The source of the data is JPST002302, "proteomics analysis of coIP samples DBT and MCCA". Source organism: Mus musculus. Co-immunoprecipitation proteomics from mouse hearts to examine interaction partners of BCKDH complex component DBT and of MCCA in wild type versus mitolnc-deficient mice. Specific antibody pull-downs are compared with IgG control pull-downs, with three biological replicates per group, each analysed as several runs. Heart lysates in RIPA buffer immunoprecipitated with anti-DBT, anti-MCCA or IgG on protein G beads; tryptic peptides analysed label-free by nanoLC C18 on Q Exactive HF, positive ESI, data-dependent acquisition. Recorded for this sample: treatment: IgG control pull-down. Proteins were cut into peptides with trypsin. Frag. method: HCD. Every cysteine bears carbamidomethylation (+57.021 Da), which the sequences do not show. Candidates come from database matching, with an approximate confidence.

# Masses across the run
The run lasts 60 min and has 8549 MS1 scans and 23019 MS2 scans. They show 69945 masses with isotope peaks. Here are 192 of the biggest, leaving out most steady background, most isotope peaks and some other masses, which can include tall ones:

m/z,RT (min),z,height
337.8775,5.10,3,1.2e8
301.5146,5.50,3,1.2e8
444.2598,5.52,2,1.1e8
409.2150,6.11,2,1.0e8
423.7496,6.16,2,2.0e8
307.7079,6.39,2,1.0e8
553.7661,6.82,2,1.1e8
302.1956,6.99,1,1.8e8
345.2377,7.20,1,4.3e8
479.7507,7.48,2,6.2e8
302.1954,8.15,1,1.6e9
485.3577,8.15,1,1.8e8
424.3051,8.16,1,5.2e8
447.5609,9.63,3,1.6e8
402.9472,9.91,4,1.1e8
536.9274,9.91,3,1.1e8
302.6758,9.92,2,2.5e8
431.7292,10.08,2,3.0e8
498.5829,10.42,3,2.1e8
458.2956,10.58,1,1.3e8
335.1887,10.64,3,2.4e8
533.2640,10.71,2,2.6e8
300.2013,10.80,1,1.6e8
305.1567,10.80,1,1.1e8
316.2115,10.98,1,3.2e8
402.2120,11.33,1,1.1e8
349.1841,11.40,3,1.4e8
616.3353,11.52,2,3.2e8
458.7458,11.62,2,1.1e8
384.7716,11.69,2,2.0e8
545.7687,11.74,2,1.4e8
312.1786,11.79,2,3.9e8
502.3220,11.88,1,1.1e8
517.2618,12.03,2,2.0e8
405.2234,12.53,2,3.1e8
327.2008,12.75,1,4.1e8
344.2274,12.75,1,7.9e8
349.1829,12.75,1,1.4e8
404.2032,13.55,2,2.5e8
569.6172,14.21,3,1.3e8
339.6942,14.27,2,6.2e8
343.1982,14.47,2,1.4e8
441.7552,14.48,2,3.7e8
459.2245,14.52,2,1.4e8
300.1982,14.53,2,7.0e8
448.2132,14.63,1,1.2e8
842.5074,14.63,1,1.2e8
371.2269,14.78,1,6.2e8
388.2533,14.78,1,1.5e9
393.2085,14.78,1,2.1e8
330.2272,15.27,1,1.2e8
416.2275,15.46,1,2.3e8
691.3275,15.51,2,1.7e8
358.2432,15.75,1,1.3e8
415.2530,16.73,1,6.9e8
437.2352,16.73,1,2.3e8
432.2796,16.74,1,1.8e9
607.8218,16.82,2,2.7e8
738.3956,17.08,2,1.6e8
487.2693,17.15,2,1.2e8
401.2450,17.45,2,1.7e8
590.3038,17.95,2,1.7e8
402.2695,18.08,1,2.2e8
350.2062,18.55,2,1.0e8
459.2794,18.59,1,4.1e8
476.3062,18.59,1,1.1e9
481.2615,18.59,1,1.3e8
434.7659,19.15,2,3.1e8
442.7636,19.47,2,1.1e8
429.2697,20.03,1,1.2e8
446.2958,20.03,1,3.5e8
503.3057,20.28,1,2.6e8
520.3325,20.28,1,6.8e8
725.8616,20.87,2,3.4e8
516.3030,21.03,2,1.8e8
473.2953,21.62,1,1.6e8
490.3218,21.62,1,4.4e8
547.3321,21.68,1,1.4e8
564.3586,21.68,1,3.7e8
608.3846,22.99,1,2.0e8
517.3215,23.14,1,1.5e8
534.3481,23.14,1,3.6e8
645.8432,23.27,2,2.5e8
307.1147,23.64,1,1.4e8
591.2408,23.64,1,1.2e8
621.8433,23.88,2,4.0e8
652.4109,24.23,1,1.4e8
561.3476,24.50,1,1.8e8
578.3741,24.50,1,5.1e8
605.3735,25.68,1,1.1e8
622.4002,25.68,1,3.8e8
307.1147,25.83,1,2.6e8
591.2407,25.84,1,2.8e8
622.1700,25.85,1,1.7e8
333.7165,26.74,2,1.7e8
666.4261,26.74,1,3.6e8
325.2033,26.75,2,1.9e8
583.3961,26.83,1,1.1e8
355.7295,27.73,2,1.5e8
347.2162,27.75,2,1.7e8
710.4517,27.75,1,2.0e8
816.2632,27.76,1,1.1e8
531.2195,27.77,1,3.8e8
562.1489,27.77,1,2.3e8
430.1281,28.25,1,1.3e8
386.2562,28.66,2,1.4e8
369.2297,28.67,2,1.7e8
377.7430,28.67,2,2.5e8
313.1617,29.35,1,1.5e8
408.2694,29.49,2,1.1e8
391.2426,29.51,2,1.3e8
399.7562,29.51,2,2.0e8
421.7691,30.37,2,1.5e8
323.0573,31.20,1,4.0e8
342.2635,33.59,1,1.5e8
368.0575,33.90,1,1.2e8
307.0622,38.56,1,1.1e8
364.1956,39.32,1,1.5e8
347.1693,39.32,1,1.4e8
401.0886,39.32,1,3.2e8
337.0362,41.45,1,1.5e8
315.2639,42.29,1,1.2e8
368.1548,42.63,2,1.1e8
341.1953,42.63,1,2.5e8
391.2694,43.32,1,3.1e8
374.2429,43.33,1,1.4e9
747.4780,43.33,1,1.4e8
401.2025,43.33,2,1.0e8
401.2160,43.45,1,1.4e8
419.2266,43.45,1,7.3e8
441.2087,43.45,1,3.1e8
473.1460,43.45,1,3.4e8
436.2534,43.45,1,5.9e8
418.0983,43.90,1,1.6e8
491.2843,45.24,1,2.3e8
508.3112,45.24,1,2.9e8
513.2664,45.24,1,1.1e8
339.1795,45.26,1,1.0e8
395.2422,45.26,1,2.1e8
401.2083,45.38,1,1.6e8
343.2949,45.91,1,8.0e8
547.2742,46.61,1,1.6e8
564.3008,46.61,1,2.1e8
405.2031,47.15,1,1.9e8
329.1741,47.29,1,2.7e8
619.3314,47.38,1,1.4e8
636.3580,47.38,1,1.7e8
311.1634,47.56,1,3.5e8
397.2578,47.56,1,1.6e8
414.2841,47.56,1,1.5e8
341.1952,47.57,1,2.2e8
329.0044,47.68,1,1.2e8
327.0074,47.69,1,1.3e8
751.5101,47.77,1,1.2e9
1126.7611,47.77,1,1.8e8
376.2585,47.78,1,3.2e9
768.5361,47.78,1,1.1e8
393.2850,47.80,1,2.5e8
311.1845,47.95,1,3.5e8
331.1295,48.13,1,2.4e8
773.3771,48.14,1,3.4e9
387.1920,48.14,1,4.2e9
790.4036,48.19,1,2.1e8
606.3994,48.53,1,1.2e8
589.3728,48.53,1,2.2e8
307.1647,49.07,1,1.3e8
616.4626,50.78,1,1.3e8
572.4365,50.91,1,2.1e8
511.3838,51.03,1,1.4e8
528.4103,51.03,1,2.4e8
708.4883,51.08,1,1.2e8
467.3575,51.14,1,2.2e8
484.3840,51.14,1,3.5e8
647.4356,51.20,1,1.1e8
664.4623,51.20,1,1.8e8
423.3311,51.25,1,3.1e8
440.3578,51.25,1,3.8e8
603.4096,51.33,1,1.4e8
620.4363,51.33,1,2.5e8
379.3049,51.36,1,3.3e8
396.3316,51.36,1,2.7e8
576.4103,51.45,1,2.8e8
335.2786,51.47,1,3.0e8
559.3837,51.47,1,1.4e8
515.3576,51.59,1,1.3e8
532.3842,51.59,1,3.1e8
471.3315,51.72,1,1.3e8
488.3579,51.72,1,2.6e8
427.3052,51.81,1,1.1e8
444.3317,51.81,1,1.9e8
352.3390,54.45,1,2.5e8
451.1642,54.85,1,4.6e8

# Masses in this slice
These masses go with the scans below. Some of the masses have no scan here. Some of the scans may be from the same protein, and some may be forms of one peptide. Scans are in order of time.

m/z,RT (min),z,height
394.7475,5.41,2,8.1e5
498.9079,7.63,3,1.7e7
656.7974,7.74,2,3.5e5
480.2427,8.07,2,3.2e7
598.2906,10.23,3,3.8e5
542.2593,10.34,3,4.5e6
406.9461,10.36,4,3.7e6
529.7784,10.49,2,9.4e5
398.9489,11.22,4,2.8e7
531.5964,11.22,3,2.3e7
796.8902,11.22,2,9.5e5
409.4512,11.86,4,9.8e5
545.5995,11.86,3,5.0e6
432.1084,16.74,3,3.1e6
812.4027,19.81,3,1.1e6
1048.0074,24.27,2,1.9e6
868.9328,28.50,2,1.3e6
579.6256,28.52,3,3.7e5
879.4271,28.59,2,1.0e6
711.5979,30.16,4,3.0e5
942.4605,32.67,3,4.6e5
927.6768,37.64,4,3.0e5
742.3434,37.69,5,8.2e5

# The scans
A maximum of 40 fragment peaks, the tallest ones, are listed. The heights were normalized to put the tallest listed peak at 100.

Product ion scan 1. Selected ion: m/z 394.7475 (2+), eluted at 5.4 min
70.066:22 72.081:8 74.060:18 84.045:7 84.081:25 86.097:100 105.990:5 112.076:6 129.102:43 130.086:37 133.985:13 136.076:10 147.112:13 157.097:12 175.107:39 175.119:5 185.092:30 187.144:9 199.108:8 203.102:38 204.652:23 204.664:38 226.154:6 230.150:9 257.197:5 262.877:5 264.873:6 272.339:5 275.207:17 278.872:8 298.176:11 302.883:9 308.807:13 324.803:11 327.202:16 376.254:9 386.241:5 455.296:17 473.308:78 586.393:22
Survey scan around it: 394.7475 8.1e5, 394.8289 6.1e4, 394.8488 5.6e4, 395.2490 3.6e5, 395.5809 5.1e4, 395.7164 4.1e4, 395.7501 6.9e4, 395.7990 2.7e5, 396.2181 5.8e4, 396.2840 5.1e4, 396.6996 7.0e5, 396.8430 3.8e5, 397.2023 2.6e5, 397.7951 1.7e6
Assignment: TTIPTKK
Confidence: high
Close rivals: none close
Source protein: Stress-70 protein, mitochondrial (Hspa9, P38647)
Identified fragments:
  147.11 y1
  275.21 y2
  376.25 y3
  473.31 y4
  586.39 y5
  203.10 b2
  129.10 y1-H2O
  130.09 y1-NH3
  257.20 y2-H2O
  455.30 y4-H2O
  185.09 b2-H2O
  298.18 b3-H2O
  74.06 a1
  175.11 a2
  199.11 int PT
  230.15 int TK
  327.20 int PTK
  70.07 immonium P
  84.08 immonium K-NH3
  86.10 immonium L/I

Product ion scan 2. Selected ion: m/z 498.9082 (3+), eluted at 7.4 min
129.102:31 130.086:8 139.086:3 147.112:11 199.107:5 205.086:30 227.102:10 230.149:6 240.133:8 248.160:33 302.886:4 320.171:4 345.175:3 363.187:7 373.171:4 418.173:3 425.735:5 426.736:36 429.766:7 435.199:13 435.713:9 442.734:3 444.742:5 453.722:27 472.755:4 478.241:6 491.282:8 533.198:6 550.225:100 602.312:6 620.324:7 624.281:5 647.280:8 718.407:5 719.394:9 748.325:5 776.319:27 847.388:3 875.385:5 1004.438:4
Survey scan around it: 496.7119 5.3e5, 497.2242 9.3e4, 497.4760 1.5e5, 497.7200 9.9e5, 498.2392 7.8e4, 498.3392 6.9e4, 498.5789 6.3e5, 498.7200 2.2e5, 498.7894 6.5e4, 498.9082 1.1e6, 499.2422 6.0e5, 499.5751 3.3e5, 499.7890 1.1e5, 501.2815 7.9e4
Assignment: RYDDPEVQ[+0.9840]KDTK
Confidence: high
Close rivals: none close
Source protein: Stress-70 protein, mitochondrial (Hspa9, P38647)
Identified fragments:
  147.11 y1
  248.16 y2
  363.19 y3
  491.28 y4
  620.32 y5
  719.39 y6
  320.17 b2
  435.20 b3
  550.23 b4
  647.28 b5
  776.32 b6
  875.39 b7
  1004.44 b8
  624.28 b10++
  129.10 y1-H2O
  130.09 y1-NH3
  230.15 y2-H2O
  345.18 y3-H2O
  602.31 y5-H2O
  418.17 b3-NH3
  533.20 b4-NH3
  748.33 a6
  847.39 a7
  199.11 int PE-CO
  227.10 int PE
  373.17 int Q[+0.9840]KD

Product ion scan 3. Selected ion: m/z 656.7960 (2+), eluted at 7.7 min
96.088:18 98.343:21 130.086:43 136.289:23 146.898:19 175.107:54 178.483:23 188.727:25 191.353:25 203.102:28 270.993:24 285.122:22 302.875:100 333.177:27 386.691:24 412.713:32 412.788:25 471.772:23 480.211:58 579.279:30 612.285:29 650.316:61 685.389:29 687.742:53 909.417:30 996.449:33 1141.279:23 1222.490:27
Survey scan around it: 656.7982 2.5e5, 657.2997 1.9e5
Assignment: TTNSCVAVM[+15.9949]EGK
Confidence: high
Close rivals: none close
Source protein: Stress-70 protein, mitochondrial (Hspa9, P38647)
Identified fragments:
  333.18 y3
  480.21 y4
  579.28 y5
  650.32 y6
  909.42 y8
  996.45 y9
  203.10 b2
  130.09 y1-NH3
  685.39 y7-CH4SO
  175.11 a2

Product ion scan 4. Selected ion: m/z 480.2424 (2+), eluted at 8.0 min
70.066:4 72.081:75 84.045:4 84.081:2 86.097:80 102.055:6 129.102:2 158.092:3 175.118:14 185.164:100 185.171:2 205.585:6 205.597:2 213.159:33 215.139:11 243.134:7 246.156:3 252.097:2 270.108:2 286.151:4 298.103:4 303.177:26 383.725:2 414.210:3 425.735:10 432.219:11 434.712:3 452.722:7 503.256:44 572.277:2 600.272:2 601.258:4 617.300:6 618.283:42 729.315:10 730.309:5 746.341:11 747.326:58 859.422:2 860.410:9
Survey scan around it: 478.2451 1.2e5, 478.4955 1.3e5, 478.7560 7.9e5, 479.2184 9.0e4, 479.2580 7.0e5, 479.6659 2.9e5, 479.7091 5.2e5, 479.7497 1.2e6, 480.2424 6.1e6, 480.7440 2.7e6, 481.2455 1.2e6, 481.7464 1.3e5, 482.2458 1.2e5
Assignment: VLEN[+0.9840]AEGAR
Confidence: high
Close rivals: none close
Source protein: Stress-70 protein, mitochondrial (Hspa9, P38647)
Identified fragments:
  175.12 y1
  246.16 y2
  303.18 y3
  432.22 y4
  503.26 y5
  618.28 y6
  747.33 y7
  860.41 y8
  213.16 b2
  158.09 y1-NH3
  286.15 y3-NH3
  414.21 y4-H2O
  600.27 y6-H2O
  601.26 y6-NH3
  729.32 y7-H2O
  185.16 a2
  215.14 int LE-CO
  243.13 int LE
  72.08 immonium V
  84.05 immonium E-H2O
  86.10 immonium L/I
  102.06 immonium E

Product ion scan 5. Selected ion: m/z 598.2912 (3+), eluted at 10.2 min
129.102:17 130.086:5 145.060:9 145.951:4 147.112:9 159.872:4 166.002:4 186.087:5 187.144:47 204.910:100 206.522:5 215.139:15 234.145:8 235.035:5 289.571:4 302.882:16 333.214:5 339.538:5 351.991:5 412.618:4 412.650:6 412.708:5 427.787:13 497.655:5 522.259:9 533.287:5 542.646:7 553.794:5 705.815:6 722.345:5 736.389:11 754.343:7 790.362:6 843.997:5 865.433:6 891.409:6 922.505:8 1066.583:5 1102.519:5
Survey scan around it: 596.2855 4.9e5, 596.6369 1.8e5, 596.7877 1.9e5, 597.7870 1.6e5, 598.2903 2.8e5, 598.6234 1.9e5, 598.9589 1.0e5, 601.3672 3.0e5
Assignment: TIAPCQKAM[+15.9949]QDAEVSK
Confidence: fairly high
Close rivals: none close
Source protein: Stress-70 protein, mitochondrial (Hspa9, P38647)
Identified fragments:
  147.11 y1
  234.15 y2
  333.21 y3
  533.29 y5
  705.82 y12++
  754.34 y13++
  215.14 b2
  129.10 y1-H2O
  130.09 y1-NH3
  722.35 y13-CH4SO++
  187.14 a2

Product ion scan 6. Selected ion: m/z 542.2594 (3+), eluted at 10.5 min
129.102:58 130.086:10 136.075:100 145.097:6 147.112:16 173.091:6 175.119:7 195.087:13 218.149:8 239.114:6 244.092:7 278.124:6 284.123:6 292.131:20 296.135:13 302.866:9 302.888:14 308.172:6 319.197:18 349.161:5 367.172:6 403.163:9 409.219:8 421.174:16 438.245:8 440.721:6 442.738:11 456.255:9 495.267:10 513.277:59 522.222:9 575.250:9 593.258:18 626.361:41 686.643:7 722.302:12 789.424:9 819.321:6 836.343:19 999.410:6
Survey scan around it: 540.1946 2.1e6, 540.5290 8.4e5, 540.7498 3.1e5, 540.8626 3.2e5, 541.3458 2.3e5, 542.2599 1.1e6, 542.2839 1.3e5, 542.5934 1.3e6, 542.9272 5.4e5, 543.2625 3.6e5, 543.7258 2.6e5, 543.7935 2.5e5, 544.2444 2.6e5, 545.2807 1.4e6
Assignment: M[+31.9898]KETAENYLGHTAK
Confidence: fairly high
Close rivals: none close
Source protein: Stress-70 protein, mitochondrial (Hspa9, P38647)
Identified fragments:
  147.11 y1
  218.15 y2
  319.20 y3
  456.26 y4
  513.28 y5
  626.36 y6
  789.42 y7
  292.13 b2
  421.17 b3
  522.22 b4
  593.26 b5
  722.30 b6
  836.34 b7
  999.41 b8
  129.10 y1-H2O
  130.09 y1-NH3
  438.25 y4-H2O
  495.27 y5-H2O
  403.16 b3-H2O
  575.25 b5-H2O
  819.32 b7-NH3
  145.10 int TA-CO
  173.09 int TA
  195.09 int GH
  239.11 int HT
  244.09 int EN
  278.12 int GHT-H2O
  296.14 int GHT
  308.17 int LGH
  367.17 int GHTA
  409.22 int LGHT
  136.08 immonium Y

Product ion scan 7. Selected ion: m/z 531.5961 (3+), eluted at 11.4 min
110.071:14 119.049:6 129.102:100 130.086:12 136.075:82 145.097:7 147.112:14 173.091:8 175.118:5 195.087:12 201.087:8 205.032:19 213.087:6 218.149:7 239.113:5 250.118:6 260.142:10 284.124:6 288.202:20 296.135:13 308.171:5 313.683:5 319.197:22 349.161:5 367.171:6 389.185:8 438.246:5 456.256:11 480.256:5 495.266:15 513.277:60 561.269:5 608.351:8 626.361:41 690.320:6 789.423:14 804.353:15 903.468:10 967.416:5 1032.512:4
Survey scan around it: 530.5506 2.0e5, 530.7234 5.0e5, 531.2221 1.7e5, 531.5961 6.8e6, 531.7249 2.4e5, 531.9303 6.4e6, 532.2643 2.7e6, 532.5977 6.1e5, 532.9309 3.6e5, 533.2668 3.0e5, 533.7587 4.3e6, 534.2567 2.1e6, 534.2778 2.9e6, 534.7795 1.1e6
Compared with scan 6, this peptide measures about 31.99 Da lighter. The peaks in common include scan 6's y1, y2, y3, y4, y5, y6 and y7. Moved by the same mass: scan 6's b2 to 260.14, b3 to 389.19, b5 to 561.27, b7 to 804.35, b8 to 967.42.
Assignment: MKETAENYLGHTAK
Confidence: high
Close rivals: none close
Source protein: Stress-70 protein, mitochondrial (Hspa9, P38647)
Identified fragments:
  147.11 y1
  218.15 y2
  319.20 y3
  456.26 y4
  513.28 y5
  626.36 y6
  313.68 y6++
  789.42 y7
  903.47 y8
  1032.51 y9
  260.14 b2
  389.19 b3
  561.27 b5
  804.35 b7
  967.42 b8
  129.10 y1-H2O
  130.09 y1-NH3
  438.25 y4-H2O
  495.27 y5-H2O
  608.35 y6-H2O
  145.10 int TA-CO
  173.09 int TA
  195.09 int GH
  201.09 int AE
  239.11 int HT
  296.14 int GHT
  308.17 int LGH
  367.17 int GHTA
  110.07 immonium H
  136.08 immonium Y

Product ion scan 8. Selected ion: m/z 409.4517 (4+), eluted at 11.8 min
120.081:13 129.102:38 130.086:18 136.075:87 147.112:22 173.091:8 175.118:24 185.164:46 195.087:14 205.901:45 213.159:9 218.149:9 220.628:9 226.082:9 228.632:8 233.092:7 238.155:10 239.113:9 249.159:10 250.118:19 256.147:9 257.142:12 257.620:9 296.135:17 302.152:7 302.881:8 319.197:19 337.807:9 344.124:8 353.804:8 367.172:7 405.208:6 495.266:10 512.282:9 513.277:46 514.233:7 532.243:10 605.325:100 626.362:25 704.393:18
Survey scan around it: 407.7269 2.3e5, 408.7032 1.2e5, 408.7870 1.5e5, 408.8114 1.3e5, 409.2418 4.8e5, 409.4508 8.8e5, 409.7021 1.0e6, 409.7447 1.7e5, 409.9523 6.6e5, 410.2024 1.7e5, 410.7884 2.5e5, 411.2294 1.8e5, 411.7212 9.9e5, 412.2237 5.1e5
Relative to scan 7, the neutral mass is about 42.01 Da heavier. The peaks in common include that scan's y1, y2, y3, y5 and y6. Moved by the same mass: scan 7's b2 to 302.15.
Assignment: [+26.0157]-M[+15.9949]KETAENYLGHTAK
Confidence: fairly high
Close rivals: none close
Source protein: Stress-70 protein, mitochondrial (Hspa9, P38647)
Identified fragments:
  147.11 y1
  218.15 y2
  319.20 y3
  228.63 y4++
  513.28 y5
  257.14 y5++
  626.36 y6
  302.15 b2
  532.24 b4
  129.10 y1-H2O
  130.09 y1-NH3
  495.27 y5-H2O
  238.16 b2-CH4SO
  514.23 b4-H2O
  257.62 b4-H2O++
  296.14 int GHT
  367.17 int GHTA
  136.08 immonium Y

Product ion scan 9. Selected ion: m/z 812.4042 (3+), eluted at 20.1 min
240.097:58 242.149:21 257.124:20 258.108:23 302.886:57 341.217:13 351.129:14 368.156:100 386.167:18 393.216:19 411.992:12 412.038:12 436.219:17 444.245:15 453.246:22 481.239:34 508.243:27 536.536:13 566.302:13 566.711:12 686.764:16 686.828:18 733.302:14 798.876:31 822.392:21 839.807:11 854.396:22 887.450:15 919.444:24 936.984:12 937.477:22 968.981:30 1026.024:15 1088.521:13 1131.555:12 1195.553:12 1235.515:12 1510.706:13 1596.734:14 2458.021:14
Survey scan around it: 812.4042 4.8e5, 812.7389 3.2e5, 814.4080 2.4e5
Assignment: EQQIVIQSSGGLSKDDIEN[+0.9840]M[+15.9949]VK
Confidence: fairly high
Close rivals: none close
Source protein: Stress-70 protein, mitochondrial (Hspa9, P38647)
Identified fragments:
  393.22 y3
  508.24 y4
  1195.55 y10
  1596.73 y15
  798.88 y15++
  919.44 y17++
  968.98 y18++
  258.11 b2
  386.17 b3
  444.25 y4-CH4SO
  1131.56 y10-CH4SO
  854.40 y16-NH3++
  887.45 y17-CH4SO++
  936.98 y18-CH4SO++
  240.10 b2-H2O
  368.16 b3-H2O
  481.24 b4-H2O
  242.15 int QI
  257.12 int QQ
  341.22 int QIV

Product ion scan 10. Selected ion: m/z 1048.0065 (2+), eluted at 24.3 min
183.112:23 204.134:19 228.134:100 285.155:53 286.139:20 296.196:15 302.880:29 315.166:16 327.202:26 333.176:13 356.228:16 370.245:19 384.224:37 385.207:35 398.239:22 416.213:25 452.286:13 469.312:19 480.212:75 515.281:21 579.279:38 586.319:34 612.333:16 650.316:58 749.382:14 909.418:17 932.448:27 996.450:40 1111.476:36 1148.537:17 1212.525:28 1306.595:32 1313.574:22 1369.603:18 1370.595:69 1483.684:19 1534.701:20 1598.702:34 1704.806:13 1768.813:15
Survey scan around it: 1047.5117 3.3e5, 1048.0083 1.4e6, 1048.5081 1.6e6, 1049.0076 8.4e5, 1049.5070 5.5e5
Against scan 3, the neutral mass is about 782.42 Da heavier. Recurring here: that scan's y3, y4, y5, y6, y8 and y9.
Assignment: GAVVGIDLGTTN[+0.9840]SCVAVM[+15.9949]EGK
Confidence: high
Close rivals: none close
Source protein: Stress-70 protein, mitochondrial (Hspa9, P38647)
Identified fragments:
  204.13 y2
  333.18 y3
  480.21 y4
  579.28 y5
  650.32 y6
  749.38 y7
  909.42 y8
  996.45 y9
  1111.48 y10
  1212.53 y11
  1313.57 y12
  1370.60 y13
  1483.68 y14
  1598.70 y15
  1768.81 y17
  228.13 b3
  327.20 b4
  384.22 b5
  612.33 b7
  315.17 y3-H2O
  416.21 y4-CH4SO
  515.28 y5-CH4SO
  586.32 y6-CH4SO
  932.45 y9-CH4SO
  1306.60 y13-CH4SO
  1534.70 y15-CH4SO
  1704.81 y17-CH4SO
  356.23 a5
  286.14 int GID
  385.21 int VGID

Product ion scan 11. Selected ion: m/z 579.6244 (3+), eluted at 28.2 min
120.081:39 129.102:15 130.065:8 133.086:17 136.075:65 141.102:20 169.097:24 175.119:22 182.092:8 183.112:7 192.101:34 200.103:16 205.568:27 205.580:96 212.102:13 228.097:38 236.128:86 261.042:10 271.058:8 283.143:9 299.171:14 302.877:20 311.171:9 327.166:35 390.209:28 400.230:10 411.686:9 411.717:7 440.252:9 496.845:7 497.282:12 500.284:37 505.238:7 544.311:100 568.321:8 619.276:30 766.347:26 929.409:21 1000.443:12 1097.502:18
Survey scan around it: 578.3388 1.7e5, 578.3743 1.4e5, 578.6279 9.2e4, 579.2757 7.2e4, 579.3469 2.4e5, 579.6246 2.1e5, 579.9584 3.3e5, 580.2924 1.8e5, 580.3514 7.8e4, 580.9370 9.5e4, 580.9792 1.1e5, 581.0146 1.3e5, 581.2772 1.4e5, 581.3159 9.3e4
Assignment: [+42.0106]-NAVITVPAYFNDSQR
Confidence: fairly high
Close rivals: none close
Source protein: Stress-70 protein, mitochondrial (Hspa9, P38647) (or a close relative)
Identified fragments:
  175.12 y1
  390.21 y3
  505.24 y4
  619.28 y5
  766.35 y6
  929.41 y7
  1000.44 y8
  1097.50 y9
  228.10 b2
  327.17 b3
  440.25 b4
  200.10 a2
  299.17 a3
  120.08 immonium F
  136.08 immonium Y

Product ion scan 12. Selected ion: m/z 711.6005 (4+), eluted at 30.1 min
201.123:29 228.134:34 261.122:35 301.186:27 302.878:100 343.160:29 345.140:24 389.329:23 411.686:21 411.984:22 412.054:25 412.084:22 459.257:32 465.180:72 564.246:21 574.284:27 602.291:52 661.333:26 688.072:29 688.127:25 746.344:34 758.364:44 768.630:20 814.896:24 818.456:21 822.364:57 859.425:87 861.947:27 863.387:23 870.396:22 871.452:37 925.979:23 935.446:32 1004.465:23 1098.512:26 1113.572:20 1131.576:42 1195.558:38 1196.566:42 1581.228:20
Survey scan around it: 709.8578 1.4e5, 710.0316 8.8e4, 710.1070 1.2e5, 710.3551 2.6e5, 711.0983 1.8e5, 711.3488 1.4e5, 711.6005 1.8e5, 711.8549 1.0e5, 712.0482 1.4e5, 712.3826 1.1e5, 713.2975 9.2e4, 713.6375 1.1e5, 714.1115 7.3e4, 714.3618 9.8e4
Assignment: AKCELSSSVQTDINLPYLTM[+15.9949]DASGPK selected as M+2
Confidence: fairly high
Close rivals: none close
Source protein: Stress-70 protein, mitochondrial (Hspa9, P38647)
Identified fragments:
  301.19 y3
  459.26 y5
  574.28 y6
  822.36 y8
  411.69 y8++
  935.45 y9
  1098.51 y10
  1195.56 y11
  602.29 b5
  863.39 b8
  758.36 y8-CH4SO
  871.45 y9-CH4SO
  814.90 b15-H2O++
  343.16 int DIN
  345.14 int QTD
  1196.57 y11 iso1

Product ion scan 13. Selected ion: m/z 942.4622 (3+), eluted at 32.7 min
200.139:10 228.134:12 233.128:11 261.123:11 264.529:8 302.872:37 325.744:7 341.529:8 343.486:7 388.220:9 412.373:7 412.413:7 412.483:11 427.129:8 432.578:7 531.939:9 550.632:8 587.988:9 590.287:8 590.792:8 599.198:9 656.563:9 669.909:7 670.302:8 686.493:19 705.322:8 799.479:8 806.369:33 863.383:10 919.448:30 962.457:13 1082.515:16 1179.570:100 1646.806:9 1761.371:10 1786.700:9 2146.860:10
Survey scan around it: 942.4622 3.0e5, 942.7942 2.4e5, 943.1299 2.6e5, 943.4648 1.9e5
Assignment: AKCELSSSVQTDINLPYLTMDASGPK
Confidence: fairly high
Close rivals: none close
Source protein: Stress-70 protein, mitochondrial (Hspa9, P38647)
Identified fragments:
  388.22 y4
  705.32 y7
  806.37 y8
  919.45 y9
  1082.52 y10
  1179.57 y11
  590.29 y11++
  200.14 b2
  863.38 b8
  962.46 b9
  1646.81 b15
  228.13 int VQ
  233.13 int PY-CO
  261.12 int PY
  590.79 y11++ iso1

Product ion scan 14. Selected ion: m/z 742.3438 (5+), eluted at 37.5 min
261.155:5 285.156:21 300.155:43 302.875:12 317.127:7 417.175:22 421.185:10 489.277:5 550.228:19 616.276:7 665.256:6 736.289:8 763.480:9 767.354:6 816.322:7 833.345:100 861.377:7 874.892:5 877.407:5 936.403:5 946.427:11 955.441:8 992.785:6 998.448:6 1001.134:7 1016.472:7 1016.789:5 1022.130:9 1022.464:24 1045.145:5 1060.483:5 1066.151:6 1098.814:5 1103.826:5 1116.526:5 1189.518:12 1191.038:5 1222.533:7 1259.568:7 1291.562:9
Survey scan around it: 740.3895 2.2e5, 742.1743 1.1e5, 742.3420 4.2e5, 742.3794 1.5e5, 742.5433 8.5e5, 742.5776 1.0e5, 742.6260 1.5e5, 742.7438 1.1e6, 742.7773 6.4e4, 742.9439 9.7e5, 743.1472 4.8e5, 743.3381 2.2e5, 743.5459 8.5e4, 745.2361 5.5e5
Assignment: VEAVNMAEGIIHDTETKM[+15.9949]EEFKDQLPADECNK
Confidence: medium
Close rivals: VEAVNM[+15.9949]AEGIIHDTETKMEEFKDQLPADECNK (very low)
Source protein: Stress-70 protein, mitochondrial (Hspa9, P38647)
Identified fragments for the leading candidate:
  261.16 y2
  421.19 y3
  550.23 y4
  665.26 y5
  736.29 y6
  833.35 y7
  417.18 y7++
  946.43 y8
  1189.52 y10
  1222.53 y20++
  955.44 y24+++
  998.45 y25+++
  1022.13 y26+++
  1103.83 y28+++
  300.16 b3
  816.32 y7-NH3
  285.16 int AVN
  317.13 int NMA
  1022.46 y26+++ iso1

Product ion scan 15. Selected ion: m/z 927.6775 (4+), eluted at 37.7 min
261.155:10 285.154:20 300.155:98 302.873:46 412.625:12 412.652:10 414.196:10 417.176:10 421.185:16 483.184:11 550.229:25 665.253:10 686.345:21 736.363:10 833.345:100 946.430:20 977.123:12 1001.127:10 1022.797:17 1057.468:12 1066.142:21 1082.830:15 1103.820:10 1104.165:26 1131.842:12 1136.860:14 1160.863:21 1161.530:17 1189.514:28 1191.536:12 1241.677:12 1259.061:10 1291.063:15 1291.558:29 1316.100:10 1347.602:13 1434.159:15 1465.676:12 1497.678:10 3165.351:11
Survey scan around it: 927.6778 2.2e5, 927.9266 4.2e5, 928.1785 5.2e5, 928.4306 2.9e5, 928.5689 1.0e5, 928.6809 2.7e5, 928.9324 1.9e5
Assignment: VEAVNMAEGIIHDTETKM[+15.9949]EEFKDQLPADECNK
Confidence: fairly high
Close rivals: none close
Source protein: Stress-70 protein, mitochondrial (Hspa9, P38647)
Identified fragments:
  261.16 y2
  421.19 y3
  550.23 y4
  665.25 y5
  833.35 y7
  417.18 y7++
  946.43 y8
  1189.51 y10
  1291.06 y21++
  1347.60 y22++
  1103.82 y28+++
  1136.86 y29+++
  300.16 b3
  1057.47 y9-NH3
  1259.06 y21-CH4SO++
  285.15 int AVN
  414.20 int EAVN
  483.18 int HDTE
  1291.56 y21++ iso1

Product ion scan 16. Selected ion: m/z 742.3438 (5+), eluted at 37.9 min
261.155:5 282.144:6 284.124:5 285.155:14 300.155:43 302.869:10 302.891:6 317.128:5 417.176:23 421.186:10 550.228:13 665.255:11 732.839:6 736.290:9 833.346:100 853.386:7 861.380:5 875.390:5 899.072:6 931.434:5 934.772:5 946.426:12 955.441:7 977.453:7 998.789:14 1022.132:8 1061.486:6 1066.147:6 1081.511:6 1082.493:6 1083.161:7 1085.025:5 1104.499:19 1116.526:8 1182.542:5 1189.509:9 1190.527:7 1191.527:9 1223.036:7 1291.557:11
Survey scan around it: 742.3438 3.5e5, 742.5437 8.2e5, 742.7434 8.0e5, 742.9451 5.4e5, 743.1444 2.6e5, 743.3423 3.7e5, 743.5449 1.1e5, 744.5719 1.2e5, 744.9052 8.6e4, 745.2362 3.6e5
Assignment: VEAVNMAEGIIHDTETKM[+15.9949]EEFKDQLPADECNK
Confidence: low
Close rivals: VEAVNM[+15.9949]AEGIIHDTETKMEEFKDQLPADECNK (low)
Source protein: Stress-70 protein, mitochondrial (Hspa9, P38647)
Identified fragments for the leading candidate:
  261.16 y2
  421.19 y3
  550.23 y4
  665.26 y5
  736.29 y6
  833.35 y7
  417.18 y7++
  946.43 y8
  1189.51 y10
  732.84 y12++
  955.44 y24+++
  1022.13 y26+++
  300.16 b3
  282.14 b3-H2O
  284.12 int PAD
  285.16 int AVN
  317.13 int NMA

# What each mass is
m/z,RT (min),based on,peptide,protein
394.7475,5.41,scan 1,TTIPTKK,Hspa9
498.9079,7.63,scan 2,RYDDPEVQ[+0.9840]KDTK,Hspa9
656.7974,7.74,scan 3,TTNSCVAVM[+15.9949]EGK,Hspa9
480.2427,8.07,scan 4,VLEN[+0.9840]AEGAR,Hspa9
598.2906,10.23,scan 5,TIAPCQKAM[+15.9949]QDAEVSK,Hspa9
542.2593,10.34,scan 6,M[+31.9898]KETAENYLGHTAK,Hspa9
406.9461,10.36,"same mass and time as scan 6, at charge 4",M[+31.9898]KETAENYLGHTAK,Hspa9
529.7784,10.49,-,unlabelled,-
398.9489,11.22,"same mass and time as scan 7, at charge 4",MKETAENYLGHTAK,Hspa9
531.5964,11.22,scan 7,MKETAENYLGHTAK,Hspa9
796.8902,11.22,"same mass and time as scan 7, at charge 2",MKETAENYLGHTAK,Hspa9
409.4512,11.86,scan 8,[+26.0157]-M[+15.9949]KETAENYLGHTAK,Hspa9
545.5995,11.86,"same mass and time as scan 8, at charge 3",[+26.0157]-M[+15.9949]KETAENYLGHTAK,Hspa9
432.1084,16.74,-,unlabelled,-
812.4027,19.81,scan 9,EQQIVIQSSGGLSKDDIEN[+0.9840]M[+15.9949]VK,Hspa9
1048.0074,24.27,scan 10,GAVVGIDLGTTN[+0.9840]SCVAVM[+15.9949]EGK,Hspa9
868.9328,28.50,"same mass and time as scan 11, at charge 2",[+42.0106]-NAVITVPAYFNDSQR,Hspa9 (or a close relative)
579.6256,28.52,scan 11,[+42.0106]-NAVITVPAYFNDSQR,Hspa9 (or a close relative)
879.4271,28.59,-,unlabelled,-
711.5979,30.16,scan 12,AKCELSSSVQTDINLPYLTM[+15.9949]DASGPK selected as M+2,Hspa9
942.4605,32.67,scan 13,AKCELSSSVQTDINLPYLTMDASGPK,Hspa9
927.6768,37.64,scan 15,VEAVNMAEGIIHDTETKM[+15.9949]EEFKDQLPADECNK,Hspa9
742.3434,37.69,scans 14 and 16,VEAVNMAEGIIHDTETKM[+15.9949]EEFKDQLPADECNK (site uncertain),Hspa9

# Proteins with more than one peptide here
- Scans 1, 2, 3, 4, 5, 6, 7, 8, 9, 10, 11, 12, 13, 14, 15 and 16: 11 peptides of Stress-70 protein, mitochondrial (Hspa9, P38647). These scans cover residues 53-73, 77-85, 127-138, 174-202, 315-340, 362-377, 462-468, 542-563 and 579-610 of its 679 residues. 1 of the peptides could also come from a close relative.